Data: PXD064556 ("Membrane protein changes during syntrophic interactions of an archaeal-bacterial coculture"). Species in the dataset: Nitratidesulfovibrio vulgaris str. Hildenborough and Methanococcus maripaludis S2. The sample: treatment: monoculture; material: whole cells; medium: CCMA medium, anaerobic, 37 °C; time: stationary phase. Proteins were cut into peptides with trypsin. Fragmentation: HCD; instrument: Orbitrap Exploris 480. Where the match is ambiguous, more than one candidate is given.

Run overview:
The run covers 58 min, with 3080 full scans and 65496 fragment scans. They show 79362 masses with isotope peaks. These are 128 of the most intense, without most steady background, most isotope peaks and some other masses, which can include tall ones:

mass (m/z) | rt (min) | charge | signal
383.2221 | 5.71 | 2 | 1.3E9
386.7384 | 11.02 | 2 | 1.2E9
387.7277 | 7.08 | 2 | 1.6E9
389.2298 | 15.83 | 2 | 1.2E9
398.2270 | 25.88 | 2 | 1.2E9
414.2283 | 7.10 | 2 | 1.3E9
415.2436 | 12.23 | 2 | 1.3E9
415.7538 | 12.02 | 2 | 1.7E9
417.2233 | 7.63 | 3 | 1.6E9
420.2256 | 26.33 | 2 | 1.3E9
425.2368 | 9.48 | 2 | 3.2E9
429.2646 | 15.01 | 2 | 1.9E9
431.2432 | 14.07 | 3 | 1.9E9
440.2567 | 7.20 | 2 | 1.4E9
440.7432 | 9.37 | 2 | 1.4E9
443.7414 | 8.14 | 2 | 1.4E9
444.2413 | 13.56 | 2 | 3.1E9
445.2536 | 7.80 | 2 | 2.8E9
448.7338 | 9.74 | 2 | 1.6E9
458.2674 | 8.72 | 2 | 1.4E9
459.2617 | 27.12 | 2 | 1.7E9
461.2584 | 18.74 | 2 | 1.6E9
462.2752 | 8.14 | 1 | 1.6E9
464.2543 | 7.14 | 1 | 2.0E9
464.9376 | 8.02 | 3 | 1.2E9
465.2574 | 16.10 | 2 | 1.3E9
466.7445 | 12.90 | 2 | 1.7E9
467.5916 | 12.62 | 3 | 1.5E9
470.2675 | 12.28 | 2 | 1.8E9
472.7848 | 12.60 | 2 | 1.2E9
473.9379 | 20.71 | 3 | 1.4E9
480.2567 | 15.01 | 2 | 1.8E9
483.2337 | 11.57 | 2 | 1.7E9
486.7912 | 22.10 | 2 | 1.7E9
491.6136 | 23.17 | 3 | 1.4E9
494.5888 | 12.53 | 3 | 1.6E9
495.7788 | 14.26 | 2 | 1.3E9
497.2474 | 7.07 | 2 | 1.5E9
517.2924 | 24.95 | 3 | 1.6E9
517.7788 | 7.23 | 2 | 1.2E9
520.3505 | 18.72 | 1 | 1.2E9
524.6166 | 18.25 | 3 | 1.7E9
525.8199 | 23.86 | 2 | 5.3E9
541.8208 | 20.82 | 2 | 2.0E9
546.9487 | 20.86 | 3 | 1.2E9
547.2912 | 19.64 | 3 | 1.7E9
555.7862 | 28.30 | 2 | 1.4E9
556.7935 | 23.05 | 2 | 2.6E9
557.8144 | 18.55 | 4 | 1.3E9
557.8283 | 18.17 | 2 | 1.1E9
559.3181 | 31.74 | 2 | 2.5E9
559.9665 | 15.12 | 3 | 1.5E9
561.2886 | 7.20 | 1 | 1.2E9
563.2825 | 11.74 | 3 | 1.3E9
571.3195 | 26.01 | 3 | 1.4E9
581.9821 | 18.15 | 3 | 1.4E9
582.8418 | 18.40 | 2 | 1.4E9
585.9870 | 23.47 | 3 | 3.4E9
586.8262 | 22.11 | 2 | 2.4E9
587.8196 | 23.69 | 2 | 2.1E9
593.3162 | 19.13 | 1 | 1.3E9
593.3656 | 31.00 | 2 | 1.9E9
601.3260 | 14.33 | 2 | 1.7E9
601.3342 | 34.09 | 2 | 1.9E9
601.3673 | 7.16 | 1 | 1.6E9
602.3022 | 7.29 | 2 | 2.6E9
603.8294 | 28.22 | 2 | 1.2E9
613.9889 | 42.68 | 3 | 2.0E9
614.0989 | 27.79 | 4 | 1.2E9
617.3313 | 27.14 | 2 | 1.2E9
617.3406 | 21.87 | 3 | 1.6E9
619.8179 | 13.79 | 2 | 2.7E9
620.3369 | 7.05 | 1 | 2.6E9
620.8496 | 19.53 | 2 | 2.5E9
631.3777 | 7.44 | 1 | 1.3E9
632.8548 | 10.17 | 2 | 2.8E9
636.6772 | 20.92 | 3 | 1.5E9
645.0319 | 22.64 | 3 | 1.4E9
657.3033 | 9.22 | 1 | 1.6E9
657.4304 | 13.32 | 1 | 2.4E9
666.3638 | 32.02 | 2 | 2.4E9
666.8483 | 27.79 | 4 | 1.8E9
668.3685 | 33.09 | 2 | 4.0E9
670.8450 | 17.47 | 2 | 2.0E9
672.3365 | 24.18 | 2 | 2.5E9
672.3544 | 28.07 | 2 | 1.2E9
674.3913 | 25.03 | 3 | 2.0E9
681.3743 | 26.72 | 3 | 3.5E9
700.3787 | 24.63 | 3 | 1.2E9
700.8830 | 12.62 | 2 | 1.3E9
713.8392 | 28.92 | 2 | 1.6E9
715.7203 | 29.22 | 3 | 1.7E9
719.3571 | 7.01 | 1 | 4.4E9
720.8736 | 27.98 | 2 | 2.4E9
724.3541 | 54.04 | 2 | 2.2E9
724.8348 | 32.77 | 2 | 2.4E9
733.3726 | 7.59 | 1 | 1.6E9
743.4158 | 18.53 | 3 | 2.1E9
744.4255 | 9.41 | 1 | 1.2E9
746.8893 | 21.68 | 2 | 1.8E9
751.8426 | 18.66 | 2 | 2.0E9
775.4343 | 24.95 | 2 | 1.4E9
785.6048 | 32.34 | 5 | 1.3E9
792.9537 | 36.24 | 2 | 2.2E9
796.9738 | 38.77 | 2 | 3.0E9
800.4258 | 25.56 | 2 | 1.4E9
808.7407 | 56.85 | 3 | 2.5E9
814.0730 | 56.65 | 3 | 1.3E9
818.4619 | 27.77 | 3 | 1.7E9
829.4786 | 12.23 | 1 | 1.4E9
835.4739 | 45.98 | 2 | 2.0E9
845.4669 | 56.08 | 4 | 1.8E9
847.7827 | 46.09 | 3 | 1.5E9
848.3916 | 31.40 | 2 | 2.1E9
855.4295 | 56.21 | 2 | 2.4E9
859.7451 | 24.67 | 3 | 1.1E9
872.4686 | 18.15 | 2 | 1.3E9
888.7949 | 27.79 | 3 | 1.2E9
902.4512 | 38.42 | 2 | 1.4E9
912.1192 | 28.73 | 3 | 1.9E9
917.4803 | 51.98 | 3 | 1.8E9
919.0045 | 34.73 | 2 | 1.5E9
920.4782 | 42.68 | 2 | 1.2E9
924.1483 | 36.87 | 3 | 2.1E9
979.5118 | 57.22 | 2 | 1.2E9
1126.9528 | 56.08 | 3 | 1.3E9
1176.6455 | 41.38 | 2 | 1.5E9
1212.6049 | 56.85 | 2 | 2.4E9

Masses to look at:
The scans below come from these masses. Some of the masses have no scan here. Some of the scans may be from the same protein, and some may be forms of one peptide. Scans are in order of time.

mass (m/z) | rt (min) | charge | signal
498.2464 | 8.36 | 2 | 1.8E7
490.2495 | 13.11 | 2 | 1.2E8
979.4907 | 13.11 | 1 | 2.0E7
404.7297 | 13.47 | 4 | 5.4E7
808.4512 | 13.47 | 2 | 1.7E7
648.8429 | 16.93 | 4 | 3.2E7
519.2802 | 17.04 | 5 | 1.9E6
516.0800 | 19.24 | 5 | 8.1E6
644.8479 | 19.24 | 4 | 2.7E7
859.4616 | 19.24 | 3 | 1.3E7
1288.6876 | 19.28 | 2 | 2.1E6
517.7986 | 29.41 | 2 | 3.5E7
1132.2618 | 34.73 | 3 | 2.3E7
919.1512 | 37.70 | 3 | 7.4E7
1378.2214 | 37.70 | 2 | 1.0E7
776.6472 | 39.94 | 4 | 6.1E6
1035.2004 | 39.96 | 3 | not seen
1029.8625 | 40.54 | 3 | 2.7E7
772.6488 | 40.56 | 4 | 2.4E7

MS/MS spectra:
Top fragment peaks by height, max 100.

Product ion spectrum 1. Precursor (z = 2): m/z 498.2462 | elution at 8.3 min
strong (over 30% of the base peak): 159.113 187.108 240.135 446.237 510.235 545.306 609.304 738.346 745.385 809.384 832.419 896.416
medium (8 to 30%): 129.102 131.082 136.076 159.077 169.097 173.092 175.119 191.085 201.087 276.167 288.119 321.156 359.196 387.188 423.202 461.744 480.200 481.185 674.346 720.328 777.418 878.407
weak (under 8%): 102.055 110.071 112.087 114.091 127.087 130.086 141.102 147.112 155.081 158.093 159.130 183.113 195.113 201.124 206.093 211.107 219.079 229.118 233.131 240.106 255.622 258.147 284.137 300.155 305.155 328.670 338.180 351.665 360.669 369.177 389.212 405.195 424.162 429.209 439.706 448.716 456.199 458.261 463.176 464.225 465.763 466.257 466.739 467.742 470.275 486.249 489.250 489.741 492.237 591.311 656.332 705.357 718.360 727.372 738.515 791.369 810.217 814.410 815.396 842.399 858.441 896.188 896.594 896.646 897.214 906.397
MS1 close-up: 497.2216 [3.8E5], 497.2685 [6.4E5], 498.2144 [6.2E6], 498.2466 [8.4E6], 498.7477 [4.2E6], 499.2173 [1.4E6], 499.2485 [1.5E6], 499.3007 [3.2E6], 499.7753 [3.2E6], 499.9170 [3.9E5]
Peak labels: {"imm. E": 102.055, "imm. R-NH3": 112.087, "int SA-CO": 131.082, "y1-NH3+": 158.093, "int SA": 159.077, "a2+": 159.113, "b2-H2O+": 169.097, "int AE-CO": 173.092, "y1+": 175.119, "b2+": 187.108, "int AE": 201.087, "int EV-CO": 201.124, "int EV-H2O": 211.107, "int EV": 229.118, "b3-H2O+": 240.135, "y4++": 255.622, "b3+": 258.147, "y2+": 276.167, "int SAE": 288.119, "int AEV": 300.155, "y5++": 305.155, "a4+": 359.196, "y6-H2O++": 360.669, "b4-H2O+": 369.177, "b4+": 387.188, "y7++": 405.195, "y3+": 423.202, "y8-H2O++": 439.706, "y4-CH4SO+": 446.237, "y8++": 448.716, "y4+": 510.235, "y5-CH4SO+": 545.306, "y5+": 609.304, "y6-CH4SO+": 674.346, "b7+": 720.328, "y6+": 738.346, "y7-CH4SO+": 745.385, "y7-H2O+": 791.369, "y7+": 809.384, "y8-CH4SO+": 832.419, "y8-H2O+": 878.407, "y8+": 896.416}
Candidate sequences:
  VSAEVSM[+15.9949]TR [0.99]
From: Archaeal glutamate synthase [NADPH] (gltB, Q6M137)

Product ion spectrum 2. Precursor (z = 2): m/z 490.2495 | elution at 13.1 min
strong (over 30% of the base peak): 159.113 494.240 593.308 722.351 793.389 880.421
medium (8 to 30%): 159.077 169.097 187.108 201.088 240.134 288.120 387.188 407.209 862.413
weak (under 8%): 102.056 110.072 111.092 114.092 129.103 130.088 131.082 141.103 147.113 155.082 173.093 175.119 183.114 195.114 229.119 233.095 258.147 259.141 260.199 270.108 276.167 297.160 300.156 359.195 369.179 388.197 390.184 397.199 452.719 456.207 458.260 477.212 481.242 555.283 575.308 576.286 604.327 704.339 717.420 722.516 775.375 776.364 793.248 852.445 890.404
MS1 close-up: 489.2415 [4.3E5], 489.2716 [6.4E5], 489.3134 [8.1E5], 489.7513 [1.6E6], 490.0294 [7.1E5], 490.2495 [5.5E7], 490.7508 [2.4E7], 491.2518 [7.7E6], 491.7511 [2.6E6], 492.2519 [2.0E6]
Compared with scan 1, the neutral mass is about 15.99 Da lighter. Shared peaks include scan 1's b2+, b3+, b4+, y1+ and y2+. Shifted by that mass, divided by the ion's charge: that scan's y3+ to 407.209, y4+ to 494.240, y5+ to 593.308, y5++ to 297.160, y6+ to 722.351.
Peak labels: {"imm. E": 102.056, "int SA-CO": 131.082, "int SA": 159.077, "a2+": 159.113, "b2-H2O+": 169.097, "int AE-CO": 173.093, "y1+": 175.119, "b2+": 187.108, "int AE": 201.088, "int EV": 229.119, "int MT": 233.095, "b3-H2O+": 240.134, "b3+": 258.147, "y2-NH3+": 259.141, "int SAE-H2O": 270.108, "y2+": 276.167, "int SAE": 288.120, "y5++": 297.160, "int AEV": 300.156, "a4+": 359.195, "b4-H2O+": 369.179, "b4+": 387.188, "y7-H2O++": 388.197, "y3-NH3+": 390.184, "y7++": 397.199, "y3+": 407.209, "y4-NH3+": 477.212, "prec-H2O++": 481.242, "y4+": 494.240, "b6-H2O+": 555.283, "y5-NH3+": 576.286, "y5+": 593.308, "y6+": 722.351, "y7-H2O+": 775.375, "y7-NH3+": 776.364, "y7+": 793.389, "y8-H2O+": 862.413, "y8+": 880.421}
Candidate sequences:
  VSAEVSMTR [0.99]
From: Archaeal glutamate synthase [NADPH] (gltB, Q6M137)

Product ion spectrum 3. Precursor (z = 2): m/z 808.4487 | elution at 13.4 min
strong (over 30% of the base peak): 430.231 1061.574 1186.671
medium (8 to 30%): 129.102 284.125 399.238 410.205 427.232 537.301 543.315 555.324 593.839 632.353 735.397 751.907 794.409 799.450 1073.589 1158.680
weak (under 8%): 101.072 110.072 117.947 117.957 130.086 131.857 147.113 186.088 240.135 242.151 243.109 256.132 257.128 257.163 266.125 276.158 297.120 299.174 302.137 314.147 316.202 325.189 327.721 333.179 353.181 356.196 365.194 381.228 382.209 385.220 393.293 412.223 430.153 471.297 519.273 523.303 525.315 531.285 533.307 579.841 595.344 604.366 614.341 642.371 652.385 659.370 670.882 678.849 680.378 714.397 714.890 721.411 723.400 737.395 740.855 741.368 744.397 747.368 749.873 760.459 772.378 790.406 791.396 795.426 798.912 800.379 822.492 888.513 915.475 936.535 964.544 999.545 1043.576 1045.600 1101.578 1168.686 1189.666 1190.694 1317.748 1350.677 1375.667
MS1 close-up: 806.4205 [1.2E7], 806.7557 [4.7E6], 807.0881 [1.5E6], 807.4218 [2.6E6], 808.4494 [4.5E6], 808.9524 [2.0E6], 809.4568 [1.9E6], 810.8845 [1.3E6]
Peak labels: {"imm. Q": 101.072, "imm. H": 110.072, "y1-H2O+": 129.102, "y1-NH3+": 130.086, "y1+": 147.113, "int GQ": 186.088, "int GQG": 243.109, "int QGA": 257.128, "int GAK": 257.163, "y2+": 276.158, "int PGE": 284.125, "b3+": 299.174, "int GQGA": 314.147, "int PGIG": 325.189, "y3+": 333.179, "b4+": 356.196, "int IGGH": 365.194, "int PGIGG": 382.209, "int QGAK": 385.220, "a5+": 399.238, "b5-NH3+": 410.205, "y4-H2O+": 412.223, "b5+": 427.232, "y4+": 430.231, "int PGIGGH": 519.273, "y11++": 531.285, "b12++": 537.301, "y5+": 543.315, "b6+": 555.324, "b13++": 593.839, "y12++": 595.344, "b14++": 642.371, "b7+": 652.385, "y14++": 659.370, "b15++": 670.882, "y6+": 680.378, "y15-H2O++": 714.397, "y15-NH3++": 714.890, "y15++": 723.400, "b16++": 735.397, "y7+": 737.395, "y16++": 751.907, "y8+": 794.409, "prec-H2O++": 799.450, "b9+": 822.492, "b11+": 936.535, "y11-H2O+": 1043.576, "a12+": 1045.600, "y11+": 1061.574, "b12+": 1073.589, "a13+": 1158.680, "b13+": 1186.671, "y12+": 1189.666, "y14+": 1317.748}
Candidate sequences:
  IGQGAKPGIGGHLPGEK [0.99]
From: Archaeal glutamate synthase [NADPH] (gltB, Q6M137)

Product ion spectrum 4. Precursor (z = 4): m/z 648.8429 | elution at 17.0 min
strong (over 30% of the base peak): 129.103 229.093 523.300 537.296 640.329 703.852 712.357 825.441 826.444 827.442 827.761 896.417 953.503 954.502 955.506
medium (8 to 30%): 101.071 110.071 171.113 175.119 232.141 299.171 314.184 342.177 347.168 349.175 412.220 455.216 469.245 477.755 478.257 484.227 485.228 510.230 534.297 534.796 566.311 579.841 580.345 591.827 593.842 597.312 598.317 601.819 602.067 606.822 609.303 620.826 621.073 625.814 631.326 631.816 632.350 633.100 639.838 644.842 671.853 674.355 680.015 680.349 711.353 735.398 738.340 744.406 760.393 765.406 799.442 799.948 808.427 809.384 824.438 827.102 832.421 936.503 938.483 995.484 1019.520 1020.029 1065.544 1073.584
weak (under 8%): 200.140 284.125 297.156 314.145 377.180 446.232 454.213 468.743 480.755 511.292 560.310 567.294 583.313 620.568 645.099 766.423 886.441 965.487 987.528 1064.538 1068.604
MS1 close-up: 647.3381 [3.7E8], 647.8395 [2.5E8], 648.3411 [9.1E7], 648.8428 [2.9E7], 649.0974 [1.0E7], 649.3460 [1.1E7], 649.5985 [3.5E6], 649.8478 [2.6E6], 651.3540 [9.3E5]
Relative to scan 1, this peptide measures about 1596.86 Da heavier. Shared peaks include scan 1's y1+, y4+, y5+, y6+, y7+ and y8+.
Peak labels: {"imm. Q": 101.071, "imm. H": 110.071, "b2+": 171.113, "y1+": 175.119, "int PGE": 284.125, "b3+": 299.171, "int GQGA": 314.145, "int PGEK": 412.220, "y4+": 510.230, "int PGEKV": 511.292, "b12++": 537.296, "b13++": 593.842, "int PGEKVS": 598.317, "y5+": 609.303, "y13-CH4SO++": 671.853, "y20+++": 680.015, "y20+++ isotope": 680.349, "y13++": 703.852, "b16++": 735.398, "y6+": 738.340, "y14++": 760.393, "y23+++": 765.406, "b17++": 799.442, "b17++ isotope": 799.948, "y7+": 809.384, "y25+++": 827.102, "y8-CH4SO+": 832.421, "y8+": 896.417, "y20-CH4SO++": 987.528, "y9+": 995.484, "y20++": 1019.520, "y20++ isotope": 1020.029, "b12+": 1073.584}
Candidate sequences:
  IGQGAKPGIGGHLPGEKVSAEVSM[+15.9949]TR [0.90]
From: Archaeal glutamate synthase [NADPH] (gltB, Q6M137)
Likely co-fragmented peptide: GGNIQLNLHDGR (2+, m/z 647.34): b3+ 229.093, y2+ 232.141, b4+ 342.177, y3+ 347.168, y4+ 484.227, y5+ 597.312, y6+ 711.353, y7+ 824.438

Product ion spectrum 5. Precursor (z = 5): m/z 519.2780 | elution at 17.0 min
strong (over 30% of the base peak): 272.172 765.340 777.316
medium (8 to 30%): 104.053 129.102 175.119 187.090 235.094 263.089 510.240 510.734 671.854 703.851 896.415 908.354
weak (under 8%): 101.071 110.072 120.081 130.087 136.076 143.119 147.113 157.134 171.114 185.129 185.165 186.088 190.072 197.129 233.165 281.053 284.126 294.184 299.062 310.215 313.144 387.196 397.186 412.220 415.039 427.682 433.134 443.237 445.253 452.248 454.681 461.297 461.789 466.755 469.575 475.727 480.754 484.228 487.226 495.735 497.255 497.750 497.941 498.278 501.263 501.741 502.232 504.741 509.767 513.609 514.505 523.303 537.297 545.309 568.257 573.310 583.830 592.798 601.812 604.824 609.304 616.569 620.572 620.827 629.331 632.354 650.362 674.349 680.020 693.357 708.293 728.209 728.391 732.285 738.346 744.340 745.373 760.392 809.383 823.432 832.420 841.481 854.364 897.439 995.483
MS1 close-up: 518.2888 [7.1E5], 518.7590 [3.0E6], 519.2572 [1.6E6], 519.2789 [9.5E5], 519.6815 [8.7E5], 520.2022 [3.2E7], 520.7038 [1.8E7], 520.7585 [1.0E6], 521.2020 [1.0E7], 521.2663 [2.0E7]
Same neutral mass as scan 4, at another charge and at about the same time. The peaks in common include that scan's y5+, y6+, y7+, y8+, y9+, y13++, y14++ and y20+++.
Peak labels: {"imm. Q": 101.071, "imm. M": 104.053, "imm. H": 110.072, "a2+": 143.119, "b2+": 171.114, "y1+": 175.119, "y13+++": 469.575, "y4+": 510.240, "b12++": 537.297, "y5+": 609.304, "y13-CH4SO++": 671.854, "y6-CH4SO+": 674.349, "y20+++": 680.020, "y13++": 703.851, "y14-CH4SO++": 728.391, "y6+": 738.346, "y14++": 760.392, "y7+": 809.383, "y8-CH4SO+": 832.420, "y8+": 896.415, "y9+": 995.483}
Candidate sequences:
  IGQGAKPGIGGHLPGEKVSAEVSM[+15.9949]TR [0.90]
From: Archaeal glutamate synthase [NADPH] (gltB, Q6M137)

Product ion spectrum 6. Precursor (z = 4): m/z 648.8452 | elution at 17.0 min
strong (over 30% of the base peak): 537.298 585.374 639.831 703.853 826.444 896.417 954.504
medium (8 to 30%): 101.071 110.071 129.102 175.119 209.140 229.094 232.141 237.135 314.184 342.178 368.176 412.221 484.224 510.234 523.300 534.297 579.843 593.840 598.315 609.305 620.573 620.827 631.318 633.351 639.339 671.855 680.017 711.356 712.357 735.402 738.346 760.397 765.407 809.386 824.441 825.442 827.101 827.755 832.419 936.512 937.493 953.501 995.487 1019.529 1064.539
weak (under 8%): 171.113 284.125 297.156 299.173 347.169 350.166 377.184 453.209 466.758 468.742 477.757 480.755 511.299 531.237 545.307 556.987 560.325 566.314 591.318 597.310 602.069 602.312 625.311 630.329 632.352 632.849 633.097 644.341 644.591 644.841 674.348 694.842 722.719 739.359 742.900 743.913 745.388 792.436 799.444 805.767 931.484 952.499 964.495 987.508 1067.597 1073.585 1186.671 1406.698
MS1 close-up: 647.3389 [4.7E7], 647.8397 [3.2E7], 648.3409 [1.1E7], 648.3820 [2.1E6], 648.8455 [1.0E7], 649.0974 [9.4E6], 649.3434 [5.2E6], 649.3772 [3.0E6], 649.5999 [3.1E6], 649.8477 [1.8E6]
Same neutral mass as scan 5, in a different charge state and at about the same time. Recurring here: that scan's y5+, y6+, y7+, y8+, y9+, y13++, y14++ and y20+++.
Peak labels: {"imm. Q": 101.071, "imm. H": 110.071, "b2+": 171.113, "y1+": 175.119, "int PGE": 284.125, "b3+": 299.173, "int PGEK": 412.221, "y4+": 510.234, "b12++": 537.298, "y5-CH4SO+": 545.307, "b13++": 593.840, "y5+": 609.305, "y25++++": 620.573, "y25++++ isotope": 620.827, "prec-CH4SO++++": 632.849, "prec-CH4SO++++ isotope": 633.097, "prec-CH4SO++++ 2nd isotope": 633.351, "prec-H2O++++": 644.341, "prec-NH3++++": 644.591, "prec-NH3++++ isotope": 644.841, "y13-CH4SO++": 671.855, "y6-CH4SO+": 674.348, "y20+++": 680.017, "y13-H2O++": 694.842, "y13++": 703.853, "y21+++": 722.719, "b16++": 735.402, "y6+": 738.346, "y7-CH4SO+": 745.388, "y14++": 760.397, "y23+++": 765.407, "b17++": 799.444, "y7+": 809.386, "y25+++": 827.101, "y8-CH4SO+": 832.419, "y8+": 896.417, "y9-CH4SO+": 931.484, "y9+": 995.487, "y20++": 1019.529, "b12+": 1073.585, "b13+": 1186.671, "y13+": 1406.698}
Candidate sequences:
  IGQGAKPGIGGHLPGEKVSAEVSM[+15.9949]TR [0.99]
From: Archaeal glutamate synthase [NADPH] (gltB, Q6M137)
Likely co-fragmented peptide: GGNIQLNLHDGR (2+, m/z 647.34): b3+ 229.094, y2+ 232.141, b4+ 342.178, y3+ 347.169, y4+ 484.224, y5+ 597.310, y6+ 711.356, y7+ 824.441, y8+ 952.499

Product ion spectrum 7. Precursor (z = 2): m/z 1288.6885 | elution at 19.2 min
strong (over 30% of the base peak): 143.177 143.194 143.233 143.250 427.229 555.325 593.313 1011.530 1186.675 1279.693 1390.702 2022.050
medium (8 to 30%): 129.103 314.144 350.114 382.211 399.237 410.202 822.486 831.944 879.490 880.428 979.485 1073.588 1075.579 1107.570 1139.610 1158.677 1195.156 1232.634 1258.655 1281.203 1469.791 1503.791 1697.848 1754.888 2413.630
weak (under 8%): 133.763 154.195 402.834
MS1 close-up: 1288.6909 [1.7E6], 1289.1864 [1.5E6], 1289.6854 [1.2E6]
Against scan 4, this peptide measures about 15.98 Da lighter. The peaks in common include that scan's b12+. Moved by the same mass, divided by the ion's charge: that scan's y5+ to 593.313, y8+ to 880.428, y9+ to 979.485, y20++ to 1011.530.
Peak labels: {"int GQGA": 314.144, "int PGIGG": 382.211, "a5+": 399.237, "b5-NH3+": 410.202, "b5+": 427.229, "b6+": 555.325, "y5+": 593.313, "b9+": 822.486, "y8+": 880.428, "y9+": 979.485, "y20++": 1011.530, "b12+": 1073.588, "y21++": 1075.579, "y10+": 1107.570, "y23++": 1139.610, "a13+": 1158.677, "b13+": 1186.675, "prec-H2O++": 1279.693, "y13+": 1390.702, "b16+": 1469.791, "y14+": 1503.791, "y16+": 1697.848, "y17+": 1754.888, "y20+": 2022.050}
Candidate sequences:
  IGQGAKPGIGGHLPGEKVSAEVSMTR [0.90]
From: Archaeal glutamate synthase [NADPH] (gltB, Q6M137)

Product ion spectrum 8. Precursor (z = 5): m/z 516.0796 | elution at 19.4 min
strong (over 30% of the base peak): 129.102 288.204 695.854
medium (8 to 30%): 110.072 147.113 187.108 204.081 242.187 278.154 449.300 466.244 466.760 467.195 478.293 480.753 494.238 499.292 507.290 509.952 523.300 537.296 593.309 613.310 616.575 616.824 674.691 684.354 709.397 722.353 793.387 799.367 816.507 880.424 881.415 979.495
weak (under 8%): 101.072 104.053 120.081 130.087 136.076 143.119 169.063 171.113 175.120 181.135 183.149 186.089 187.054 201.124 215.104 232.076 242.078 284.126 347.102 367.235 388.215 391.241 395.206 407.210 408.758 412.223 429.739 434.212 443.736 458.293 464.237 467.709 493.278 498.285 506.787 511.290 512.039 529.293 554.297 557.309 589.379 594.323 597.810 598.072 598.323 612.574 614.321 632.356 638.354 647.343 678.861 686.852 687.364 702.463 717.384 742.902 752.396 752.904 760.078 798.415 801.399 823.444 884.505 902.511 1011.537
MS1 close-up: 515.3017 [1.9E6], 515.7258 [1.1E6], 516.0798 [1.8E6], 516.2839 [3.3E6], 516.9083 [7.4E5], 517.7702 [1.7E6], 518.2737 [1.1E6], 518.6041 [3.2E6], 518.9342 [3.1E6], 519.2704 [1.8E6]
The same neutral mass as scan 7, at another charge and at about the same time. The peaks in common include scan 7's y5+, y8+, y9+ and y20++.
Peak labels: {"imm. Q": 101.072, "imm. M": 104.053, "imm. H": 110.072, "a2+": 143.119, "b2+": 171.113, "y1+": 175.120, "int PGE": 284.126, "y3+": 407.210, "int PGEK": 412.223, "y13+++": 464.237, "y4+": 494.238, "int PGEKV": 511.290, "b12++": 537.296, "y10++": 554.297, "y5+": 593.309, "int PGEKVS": 598.323, "y20+++": 674.691, "y13-H2O++": 686.852, "y13++": 695.854, "b8+": 709.397, "y21+++": 717.384, "y6+": 722.353, "y14++": 752.396, "y14++ isotope": 752.904, "y23+++": 760.078, "y7+": 793.387, "y8+": 880.424, "y9+": 979.495, "y20++": 1011.537}
Candidate sequences:
  IGQGAKPGIGGHLPGEKVSAEVSMTR [0.99]
From: Archaeal glutamate synthase [NADPH] (gltB, Q6M137)

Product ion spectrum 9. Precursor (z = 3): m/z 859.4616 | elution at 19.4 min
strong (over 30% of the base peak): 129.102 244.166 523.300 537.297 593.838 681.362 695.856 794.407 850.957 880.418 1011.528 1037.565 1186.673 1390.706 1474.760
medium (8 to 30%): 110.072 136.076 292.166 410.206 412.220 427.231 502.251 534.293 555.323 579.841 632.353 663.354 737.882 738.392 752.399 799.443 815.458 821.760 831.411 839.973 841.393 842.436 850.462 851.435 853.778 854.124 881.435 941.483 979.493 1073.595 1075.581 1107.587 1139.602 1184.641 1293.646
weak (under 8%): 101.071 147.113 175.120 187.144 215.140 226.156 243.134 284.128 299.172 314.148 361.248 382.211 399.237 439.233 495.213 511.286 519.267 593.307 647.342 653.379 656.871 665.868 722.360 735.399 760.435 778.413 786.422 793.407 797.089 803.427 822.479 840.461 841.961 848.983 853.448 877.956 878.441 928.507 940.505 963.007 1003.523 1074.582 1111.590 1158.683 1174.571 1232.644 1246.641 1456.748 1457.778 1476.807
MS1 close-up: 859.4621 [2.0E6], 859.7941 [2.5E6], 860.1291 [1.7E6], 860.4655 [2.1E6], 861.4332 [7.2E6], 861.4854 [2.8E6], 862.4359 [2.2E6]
The same neutral mass as scan 7, in a different charge state and at about the same time. Recurring here: scan 7's y5+, y8+, y9+, y10+, y13+, y20++, y21++ and y23++.
Peak labels: {"imm. Q": 101.071, "imm. H": 110.072, "y1+": 175.120, "int KP": 226.156, "b3+": 299.172, "int GQGA": 314.148, "int PGIGG": 382.211, "a5+": 399.237, "b5-NH3+": 410.206, "int PGEK": 412.220, "b5+": 427.231, "int PGEKV": 511.286, "int PGIGGH": 519.267, "b12++": 537.297, "b6+": 555.323, "y5+": 593.307, "b13++": 593.838, "y13++": 695.856, "y6+": 722.360, "b16++": 735.399, "y14++": 752.399, "b17++": 799.443, "b9+": 822.479, "b18-H2O++": 839.973, "b18-NH3++": 840.461, "b18++": 848.983, "prec-H2O+++": 853.448, "prec-NH3+++": 853.778, "y17++": 877.956, "y8+": 880.418, "y19++": 963.007, "y9+": 979.493, "y20++": 1011.528, "b12+": 1073.595, "y21++": 1075.581, "y10+": 1107.587, "y23++": 1139.602, "a13+": 1158.683, "b13+": 1186.673, "y12+": 1293.646, "y13+": 1390.706}
Candidate sequences:
  IGQGAKPGIGGHLPGEKVSAEVSMTR [0.99]
From: Archaeal glutamate synthase [NADPH] (gltB, Q6M137)

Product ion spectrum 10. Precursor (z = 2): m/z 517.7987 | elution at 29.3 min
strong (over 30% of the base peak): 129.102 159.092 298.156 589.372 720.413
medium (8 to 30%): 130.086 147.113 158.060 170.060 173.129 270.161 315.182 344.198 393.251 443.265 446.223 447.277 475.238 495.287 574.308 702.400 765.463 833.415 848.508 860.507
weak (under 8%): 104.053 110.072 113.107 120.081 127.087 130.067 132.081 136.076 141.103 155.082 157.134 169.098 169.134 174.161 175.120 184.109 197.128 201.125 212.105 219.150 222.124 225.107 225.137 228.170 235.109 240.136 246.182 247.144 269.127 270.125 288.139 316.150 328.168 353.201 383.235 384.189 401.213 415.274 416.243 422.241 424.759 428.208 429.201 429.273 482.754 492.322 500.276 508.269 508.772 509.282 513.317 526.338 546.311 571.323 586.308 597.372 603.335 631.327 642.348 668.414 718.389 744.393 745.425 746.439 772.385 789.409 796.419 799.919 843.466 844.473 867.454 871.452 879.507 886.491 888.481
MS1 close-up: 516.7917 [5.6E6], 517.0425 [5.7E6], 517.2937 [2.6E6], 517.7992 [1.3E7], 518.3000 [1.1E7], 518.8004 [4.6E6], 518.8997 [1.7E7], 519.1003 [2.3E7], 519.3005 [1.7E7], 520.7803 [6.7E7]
Peak labels: {"imm. M": 104.053, "imm. F": 120.081, "y1-H2O+": 129.102, "y1-NH3+": 130.086, "y1+": 147.113, "imm. W": 159.092, "int PV-CO": 169.134, "int PV": 197.128, "int VF-CO": 219.150, "y2-H2O+": 228.170, "y2+": 246.182, "int VF": 247.144, "b2-NH3+": 298.156, "b2+": 315.182, "int MPV": 328.168, "int PVF": 344.198, "y3+": 393.251, "y7-NH3++": 416.243, "y7++": 424.759, "b3-H2O+": 428.208, "b3-NH3+": 429.201, "int PVFV": 443.265, "b3+": 446.223, "int MPVF": 475.238, "y4+": 492.322, "prec-NH3++": 509.282, "y5+": 589.372, "b5+": 642.348, "y6+": 720.413, "b6-NH3+": 772.385, "b6+": 789.409, "y7+": 848.508, "b7-NH3+": 871.452, "b7+": 888.481}
Candidate sequences:
  WKMPVFVK [0.99]
From: Archaeal glutamate synthase [NADPH] (gltB, Q6M137)
Likely co-fragmented peptide: SLDFGIPER (2+, m/z 517.27): y1+ 175.120, b2+ 201.125, b3+ 316.150, y3+ 401.213, y5+ 571.323, y6+ 718.389, y7+ 833.415

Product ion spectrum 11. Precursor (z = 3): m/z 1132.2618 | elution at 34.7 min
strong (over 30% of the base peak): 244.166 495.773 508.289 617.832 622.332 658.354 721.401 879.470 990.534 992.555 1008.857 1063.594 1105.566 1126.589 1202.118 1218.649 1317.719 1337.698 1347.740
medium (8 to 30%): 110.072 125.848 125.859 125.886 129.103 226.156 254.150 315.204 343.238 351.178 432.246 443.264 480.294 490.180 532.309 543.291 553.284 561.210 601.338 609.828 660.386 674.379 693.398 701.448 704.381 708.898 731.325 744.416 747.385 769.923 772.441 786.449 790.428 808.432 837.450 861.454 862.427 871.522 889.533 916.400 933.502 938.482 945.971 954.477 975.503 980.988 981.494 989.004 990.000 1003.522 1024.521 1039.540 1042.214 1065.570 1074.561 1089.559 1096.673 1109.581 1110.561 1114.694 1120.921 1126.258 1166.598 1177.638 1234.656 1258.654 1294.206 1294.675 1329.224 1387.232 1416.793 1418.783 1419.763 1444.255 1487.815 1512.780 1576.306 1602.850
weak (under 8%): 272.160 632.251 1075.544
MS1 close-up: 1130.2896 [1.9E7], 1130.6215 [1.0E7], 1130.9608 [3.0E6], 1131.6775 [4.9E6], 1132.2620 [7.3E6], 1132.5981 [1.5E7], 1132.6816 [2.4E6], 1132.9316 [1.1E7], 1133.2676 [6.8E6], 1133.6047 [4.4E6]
Peak labels: {"imm. H": 110.072, "y1-H2O+": 129.103, "y2-H2O+": 226.156, "y2+": 244.166, "b3-H2O+": 254.150, "b3+": 272.160, "y3+": 315.204, "int VHN": 351.178, "y5+": 443.264, "a5+": 480.294, "y11++": 495.773, "b5+": 508.289, "y12++": 553.284, "y7+": 601.338, "y13++": 609.828, "b13++": 617.832, "b6+": 622.332, "y8+": 658.354, "b14++": 674.379, "b7-NH3+": 704.381, "y15++": 708.898, "b7+": 721.401, "y16++": 744.416, "y9+": 786.449, "b8-H2O+": 790.428, "b8+": 808.432, "y18++": 837.450, "b18++": 861.454, "b9+": 879.470, "y20++": 938.482, "b20-NH3++": 945.971, "b20++": 954.477, "b21-H2O++": 980.988, "b21-NH3++": 981.494, "y21++": 989.004, "b21++": 990.000, "y11+": 990.534, "b10+": 992.555, "y22++": 1024.521, "b22++": 1039.540, "b11+": 1063.594, "y12+": 1105.566, "y24++": 1109.581, "prec-H2O+++": 1126.258, "prec-NH3+++": 1126.589, "y25++": 1166.598, "b12+": 1177.638, "y26++": 1202.118, "y13+": 1218.649, "b13+": 1234.656, "y27++": 1258.654, "y14+": 1317.719, "y29++": 1337.698, "b14+": 1347.740, "y30++": 1387.232, "y15+": 1416.793, "b15+": 1418.783, "y31++": 1444.255, "y16+": 1487.815, "y32++": 1512.780, "b34++": 1576.306, "y17+": 1602.850}
Candidate sequences:
  ISAVHNVSAIANGIATSDADAVVIDGFKGGTGAAPK [0.99]
From: Archaeal glutamate synthase [NADPH] (gltB, Q6M137)

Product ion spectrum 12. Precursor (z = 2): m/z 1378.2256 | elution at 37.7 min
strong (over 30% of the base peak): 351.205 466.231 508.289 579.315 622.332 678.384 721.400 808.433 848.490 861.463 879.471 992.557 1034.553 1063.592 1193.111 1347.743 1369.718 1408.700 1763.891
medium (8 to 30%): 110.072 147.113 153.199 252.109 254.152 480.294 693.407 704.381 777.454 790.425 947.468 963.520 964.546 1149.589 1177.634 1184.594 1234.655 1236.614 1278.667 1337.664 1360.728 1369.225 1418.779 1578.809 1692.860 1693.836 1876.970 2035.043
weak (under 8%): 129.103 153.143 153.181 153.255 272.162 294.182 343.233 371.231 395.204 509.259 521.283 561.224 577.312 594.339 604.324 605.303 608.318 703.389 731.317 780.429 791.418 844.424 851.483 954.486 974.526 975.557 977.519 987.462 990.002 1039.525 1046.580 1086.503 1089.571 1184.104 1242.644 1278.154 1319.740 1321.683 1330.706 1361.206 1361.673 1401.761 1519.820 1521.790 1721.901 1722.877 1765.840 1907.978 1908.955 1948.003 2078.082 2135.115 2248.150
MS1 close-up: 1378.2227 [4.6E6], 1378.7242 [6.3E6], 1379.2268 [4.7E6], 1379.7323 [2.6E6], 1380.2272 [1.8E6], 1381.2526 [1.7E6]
Relative to scan 11, the neutral mass is about 639.33 Da lighter. The peaks in common include scan 11's b11+, b12+, b13+, b14+, b15+, b20++, b21++ and b22++. Shifted by that mass: that scan's y11+ to 351.205 (y3+ here), y12+ to 466.231 (y4+ here), y13+ to 579.315 (y5+ here), y14+ to 678.384 (y6+ here), y15+ to 777.454 (y7+ here).
Peak labels: {"imm. H": 110.072, "y1-H2O+": 129.103, "y1+": 147.113, "int HN": 252.109, "b3-H2O+": 254.152, "b3+": 272.162, "y2+": 294.182, "a4+": 343.233, "y3+": 351.205, "b4+": 371.231, "int SAVH": 395.204, "y4+": 466.231, "a5+": 480.294, "b5+": 508.289, "y5+": 579.315, "a6+": 594.339, "b6-H2O+": 604.324, "b6-NH3+": 605.303, "b6+": 622.332, "y6+": 678.384, "a7+": 693.407, "b7-H2O+": 703.389, "b7-NH3+": 704.381, "b7+": 721.400, "y7+": 777.454, "b8-H2O+": 790.425, "b8+": 808.433, "y8+": 848.490, "b9-H2O+": 861.463, "b9+": 879.471, "b20++": 954.486, "y9+": 963.520, "b21++": 990.002, "b10+": 992.557, "y10+": 1034.553, "b22++": 1039.525, "b11+": 1063.592, "y11+": 1149.589, "b12+": 1177.634, "y24-H2O++": 1184.104, "y24-NH3++": 1184.594, "y24++": 1193.111, "b13+": 1234.655, "y12+": 1236.614, "y25++": 1242.644, "y26++": 1278.154, "a14+": 1319.740, "y27++": 1321.683, "b14-NH3+": 1330.706, "y13+": 1337.664, "b14+": 1347.743, "prec-H2O++": 1369.225, "prec-NH3++": 1369.718, "b15-NH3+": 1401.761, "y14+": 1408.700, "b15+": 1418.779, "b16+": 1519.820, "y15+": 1521.790, "y16+": 1578.809, "y17+": 1692.860, "b18+": 1721.901, "y18+": 1763.891, "y19+": 1876.970, "y20+": 1948.003, "y21+": 2035.043, "y23+": 2248.150}
Candidate sequences:
  ISAVHNVSAIANGIATSDADAVVIDGFK [0.99]
From: Archaeal glutamate synthase [NADPH] (gltB, Q6M137)

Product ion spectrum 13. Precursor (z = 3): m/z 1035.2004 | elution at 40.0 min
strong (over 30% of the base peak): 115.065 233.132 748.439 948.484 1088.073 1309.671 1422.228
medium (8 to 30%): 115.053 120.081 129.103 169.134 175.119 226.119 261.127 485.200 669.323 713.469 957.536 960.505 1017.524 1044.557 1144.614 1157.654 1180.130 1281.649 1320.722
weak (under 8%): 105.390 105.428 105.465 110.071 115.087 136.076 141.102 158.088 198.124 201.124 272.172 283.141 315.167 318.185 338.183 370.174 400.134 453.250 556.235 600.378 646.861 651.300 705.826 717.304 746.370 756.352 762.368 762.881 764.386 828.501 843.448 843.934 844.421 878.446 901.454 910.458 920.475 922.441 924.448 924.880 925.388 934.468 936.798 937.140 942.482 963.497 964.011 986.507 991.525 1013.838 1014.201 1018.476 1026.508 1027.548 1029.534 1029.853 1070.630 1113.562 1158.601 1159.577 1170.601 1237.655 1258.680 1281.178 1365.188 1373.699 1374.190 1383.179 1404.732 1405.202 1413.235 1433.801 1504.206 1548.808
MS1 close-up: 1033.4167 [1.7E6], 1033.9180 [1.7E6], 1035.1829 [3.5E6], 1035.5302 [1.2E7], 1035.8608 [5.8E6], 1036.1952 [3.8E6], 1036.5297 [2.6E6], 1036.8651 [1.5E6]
Peak labels: {"imm. H": 110.071, "imm. Y": 136.076, "y1+": 175.119, "int PQ-CO": 198.124, "int IS": 201.124, "int PQ": 226.119, "a2+": 233.132, "b2+": 261.127, "int PQG": 283.141, "int PQGS": 370.174, "int PQGSD": 485.200, "int PQGSDA": 556.235, "y5+": 600.378, "y6+": 713.469, "y7+": 828.501, "y14++": 843.448, "y26+++": 948.484, "y8+": 957.536, "y16++": 960.505, "y18++": 1044.557, "y9+": 1070.630, "y19++": 1088.073, "y20++": 1144.614, "y10+": 1157.654, "y21++": 1180.130, "y22++": 1237.655, "y23++": 1281.178, "y24++": 1309.671, "y11+": 1320.722, "y25-NH3++": 1365.188, "y25++": 1373.699, "y25++ isotope": 1374.190, "y26-H2O++": 1413.235, "y26++": 1422.228, "y12+": 1433.801, "y13+": 1548.808}
Candidate sequences:
  M[+15.9949]IPQGSDAISPAPHHDIYSIEDLAQLIR [0.90]
From: Archaeal glutamate synthase [NADPH] (gltB, Q6M137)

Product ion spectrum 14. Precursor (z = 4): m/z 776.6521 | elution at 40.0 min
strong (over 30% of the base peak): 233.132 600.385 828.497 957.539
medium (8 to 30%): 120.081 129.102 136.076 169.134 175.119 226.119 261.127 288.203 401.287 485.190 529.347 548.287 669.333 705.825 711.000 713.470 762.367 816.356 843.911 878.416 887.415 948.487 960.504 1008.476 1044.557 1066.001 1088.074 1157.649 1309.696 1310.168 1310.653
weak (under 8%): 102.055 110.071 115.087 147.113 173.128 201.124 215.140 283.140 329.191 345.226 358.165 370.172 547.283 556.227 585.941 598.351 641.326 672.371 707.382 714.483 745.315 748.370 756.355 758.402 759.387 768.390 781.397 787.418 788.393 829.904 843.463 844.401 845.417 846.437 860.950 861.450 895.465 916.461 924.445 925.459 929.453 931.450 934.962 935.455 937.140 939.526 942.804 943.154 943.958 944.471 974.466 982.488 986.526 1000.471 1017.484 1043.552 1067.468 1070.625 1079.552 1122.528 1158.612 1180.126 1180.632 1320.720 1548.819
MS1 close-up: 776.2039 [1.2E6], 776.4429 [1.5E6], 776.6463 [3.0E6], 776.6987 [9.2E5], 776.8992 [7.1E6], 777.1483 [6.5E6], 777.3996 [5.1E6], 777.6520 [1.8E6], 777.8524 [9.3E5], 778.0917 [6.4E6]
Same neutral mass as scan 13, in a different charge state and at about the same time. Shared peaks include scan 13's y10+, y11+, y13+, y16++, y18++, y19++, y21++ and y26+++.
Peak labels: {"imm. E": 102.055, "imm. H": 110.071, "imm. Y": 136.076, "int IS-CO": 173.128, "y1+": 175.119, "int IS": 201.124, "int PQ": 226.119, "a2+": 233.132, "b2+": 261.127, "int PQG": 283.140, "y2+": 288.203, "int IED": 358.165, "int PQGS": 370.172, "y3+": 401.287, "y4+": 529.347, "y5+": 600.385, "y6+": 713.470, "b7+": 745.315, "b8+": 816.356, "y7+": 828.497, "b9+": 929.453, "y8-H2O+": 939.526, "y26+++": 948.487, "y8+": 957.539, "y16++": 960.504, "b19-H2O++": 1008.476, "b19++": 1017.484, "y18++": 1044.557, "y9+": 1070.625, "y19-NH3++": 1079.552, "y19++": 1088.074, "y10+": 1157.649, "y21++": 1180.126, "y21++ isotope": 1180.632, "y11+": 1320.720, "y13+": 1548.819}
Candidate sequences:
  M[+15.9949]IPQGSDAISPAPHHDIYSIEDLAQLIR [0.90]
From: Archaeal glutamate synthase [NADPH] (gltB, Q6M137)

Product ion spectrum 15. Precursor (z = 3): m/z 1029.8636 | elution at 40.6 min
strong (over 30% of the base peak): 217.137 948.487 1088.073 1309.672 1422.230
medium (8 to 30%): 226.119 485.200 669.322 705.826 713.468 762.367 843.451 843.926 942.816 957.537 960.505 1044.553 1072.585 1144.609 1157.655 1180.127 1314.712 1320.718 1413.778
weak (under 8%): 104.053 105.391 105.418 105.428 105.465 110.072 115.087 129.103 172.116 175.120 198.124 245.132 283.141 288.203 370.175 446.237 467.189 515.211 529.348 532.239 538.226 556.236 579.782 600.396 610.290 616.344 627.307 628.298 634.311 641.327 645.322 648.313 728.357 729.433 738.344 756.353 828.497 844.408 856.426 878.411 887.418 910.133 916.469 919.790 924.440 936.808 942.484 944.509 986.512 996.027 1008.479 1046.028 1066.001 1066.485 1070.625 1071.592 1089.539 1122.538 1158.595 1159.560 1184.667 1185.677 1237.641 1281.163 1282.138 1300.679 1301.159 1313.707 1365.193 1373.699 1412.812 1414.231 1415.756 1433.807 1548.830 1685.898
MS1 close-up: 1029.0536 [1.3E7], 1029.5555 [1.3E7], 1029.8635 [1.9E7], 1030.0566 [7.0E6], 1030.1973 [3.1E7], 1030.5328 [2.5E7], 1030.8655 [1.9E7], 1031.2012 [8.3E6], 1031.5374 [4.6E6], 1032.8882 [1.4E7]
Compared with scan 14, the neutral mass is about 16.01 Da lighter. The peaks in common include scan 14's y10+, y11+, y13+, y16++, y18++, y19++, y21++ and y26+++.
Peak labels: {"imm. M": 104.053, "imm. H": 110.072, "y1+": 175.120, "int PQ-CO": 198.124, "a2+": 217.137, "int PQ": 226.119, "b2+": 245.132, "int PQG": 283.141, "y2+": 288.203, "int PQGS": 370.175, "int PQGSD": 485.200, "y4+": 529.348, "int PQGSDA": 556.236, "y6+": 713.468, "y7+": 828.497, "y14++": 843.451, "y26+++": 948.487, "y8+": 957.537, "y16++": 960.505, "y17++": 996.027, "y18++": 1044.553, "y9+": 1070.625, "y19++": 1088.073, "y20++": 1144.609, "y10+": 1157.655, "y21++": 1180.127, "y22++": 1237.641, "y23++": 1281.163, "y24-H2O++": 1300.679, "y24-NH3++": 1301.159, "y24++": 1309.672, "y11+": 1320.718, "y25-NH3++": 1365.193, "y25++": 1373.699, "y26++": 1422.230, "y12+": 1433.807, "y13+": 1548.830, "y14+": 1685.898}
Candidate sequences:
  MIPQGSDAISPAPHHDIYSIEDLAQLIR [0.99]
From: Archaeal glutamate synthase [NADPH] (gltB, Q6M137)
Likely co-fragmented peptide: TTTNNIVEIQDVLGIEAAR (2+, m/z 1029.04): y4+ 446.237, b5+ 532.239, y6+ 616.344, b6+ 645.322, y7+ 729.433, b9+ 986.512, y11+ 1184.667, y12+ 1313.707

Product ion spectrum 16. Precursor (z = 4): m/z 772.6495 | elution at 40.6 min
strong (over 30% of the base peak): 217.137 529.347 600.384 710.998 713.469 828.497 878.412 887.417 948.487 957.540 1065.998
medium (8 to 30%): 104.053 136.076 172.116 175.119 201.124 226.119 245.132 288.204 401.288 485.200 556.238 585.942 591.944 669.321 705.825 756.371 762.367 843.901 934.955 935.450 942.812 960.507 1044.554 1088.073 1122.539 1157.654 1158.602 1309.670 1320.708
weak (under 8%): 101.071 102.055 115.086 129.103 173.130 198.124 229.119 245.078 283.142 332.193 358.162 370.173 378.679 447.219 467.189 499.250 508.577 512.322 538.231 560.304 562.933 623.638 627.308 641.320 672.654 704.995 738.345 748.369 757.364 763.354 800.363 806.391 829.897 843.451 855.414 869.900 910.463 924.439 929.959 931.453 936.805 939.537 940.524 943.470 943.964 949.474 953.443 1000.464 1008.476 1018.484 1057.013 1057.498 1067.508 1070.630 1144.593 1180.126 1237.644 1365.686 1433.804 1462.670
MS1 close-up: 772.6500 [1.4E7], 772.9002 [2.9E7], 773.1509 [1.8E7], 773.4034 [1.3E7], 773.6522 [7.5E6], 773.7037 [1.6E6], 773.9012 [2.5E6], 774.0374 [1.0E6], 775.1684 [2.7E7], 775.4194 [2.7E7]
The same neutral mass as scan 15, in a different charge state and at about the same time. Shared peaks include scan 15's y14++, y16++, y18++, y19++, y21++, y22++, y24++ and y26+++.
Peak labels: {"imm. Q": 101.071, "imm. E": 102.055, "imm. M": 104.053, "imm. Y": 136.076, "int IS-CO": 173.130, "y1+": 175.119, "int PQ-CO": 198.124, "int IS": 201.124, "a2+": 217.137, "int PQ": 226.119, "int DI": 229.119, "int ED": 245.078, "b2+": 245.132, "int PQG": 283.142, "y2+": 288.204, "int IED": 358.162, "int PQGS": 370.173, "y3+": 401.288, "int PQGSD": 485.200, "y4-NH3+": 512.322, "y4+": 529.347, "int PQGSDA": 556.238, "y5+": 600.384, "y6+": 713.469, "int PHHDIY": 763.354, "b8+": 800.363, "y7+": 828.497, "y14++": 843.451, "y8-H2O+": 939.537, "y26+++": 948.487, "y8+": 957.540, "y16++": 960.507, "y18++": 1044.554, "b20-H2O++": 1057.013, "b20-NH3++": 1057.498, "y9+": 1070.630, "y19++": 1088.073, "y10+": 1157.654, "y21++": 1180.126, "y22++": 1237.644, "y24++": 1309.670, "y11+": 1320.708, "y12+": 1433.804}
Candidate sequences:
  MIPQGSDAISPAPHHDIYSIEDLAQLIR [0.99]
From: Archaeal glutamate synthase [NADPH] (gltB, Q6M137)

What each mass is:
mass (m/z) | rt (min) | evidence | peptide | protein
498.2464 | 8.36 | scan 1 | VSAEVSM[+15.9949]TR | gltB
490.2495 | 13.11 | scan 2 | VSAEVSMTR | gltB
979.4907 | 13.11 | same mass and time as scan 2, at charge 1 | VSAEVSMTR | gltB
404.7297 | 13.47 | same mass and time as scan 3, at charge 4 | IGQGAKPGIGGHLPGEK | gltB
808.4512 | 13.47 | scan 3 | IGQGAKPGIGGHLPGEK | gltB
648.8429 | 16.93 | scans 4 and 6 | IGQGAKPGIGGHLPGEKVSAEVSM[+15.9949]TR | gltB
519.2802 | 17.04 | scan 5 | IGQGAKPGIGGHLPGEKVSAEVSM[+15.9949]TR | gltB
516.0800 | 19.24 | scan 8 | IGQGAKPGIGGHLPGEKVSAEVSMTR | gltB
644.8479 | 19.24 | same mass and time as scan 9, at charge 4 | IGQGAKPGIGGHLPGEKVSAEVSMTR | gltB
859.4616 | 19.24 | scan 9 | IGQGAKPGIGGHLPGEKVSAEVSMTR | gltB
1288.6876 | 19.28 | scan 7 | IGQGAKPGIGGHLPGEKVSAEVSMTR | gltB
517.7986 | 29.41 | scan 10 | WKMPVFVK | gltB
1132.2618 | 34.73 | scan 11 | ISAVHNVSAIANGIATSDADAVVIDGFKGGTGAAPK | gltB
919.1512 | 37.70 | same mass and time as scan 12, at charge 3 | ISAVHNVSAIANGIATSDADAVVIDGFK | gltB
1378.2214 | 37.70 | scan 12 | ISAVHNVSAIANGIATSDADAVVIDGFK | gltB
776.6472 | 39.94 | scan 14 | M[+15.9949]IPQGSDAISPAPHHDIYSIEDLAQLIR | gltB
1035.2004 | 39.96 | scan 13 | M[+15.9949]IPQGSDAISPAPHHDIYSIEDLAQLIR | gltB
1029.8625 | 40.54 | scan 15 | MIPQGSDAISPAPHHDIYSIEDLAQLIR | gltB
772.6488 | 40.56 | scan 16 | MIPQGSDAISPAPHHDIYSIEDLAQLIR | gltB

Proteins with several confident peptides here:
- Scans 1, 2, 3, 4, 5, 6, 7, 8, 9, 10, 11, 12, 13, 14, 15 and 16: 7 peptides of Archaeal glutamate synthase [NADPH] (gltB, Q6M137). These scans cover residues 251-304 and 312-355 of its 510 residues.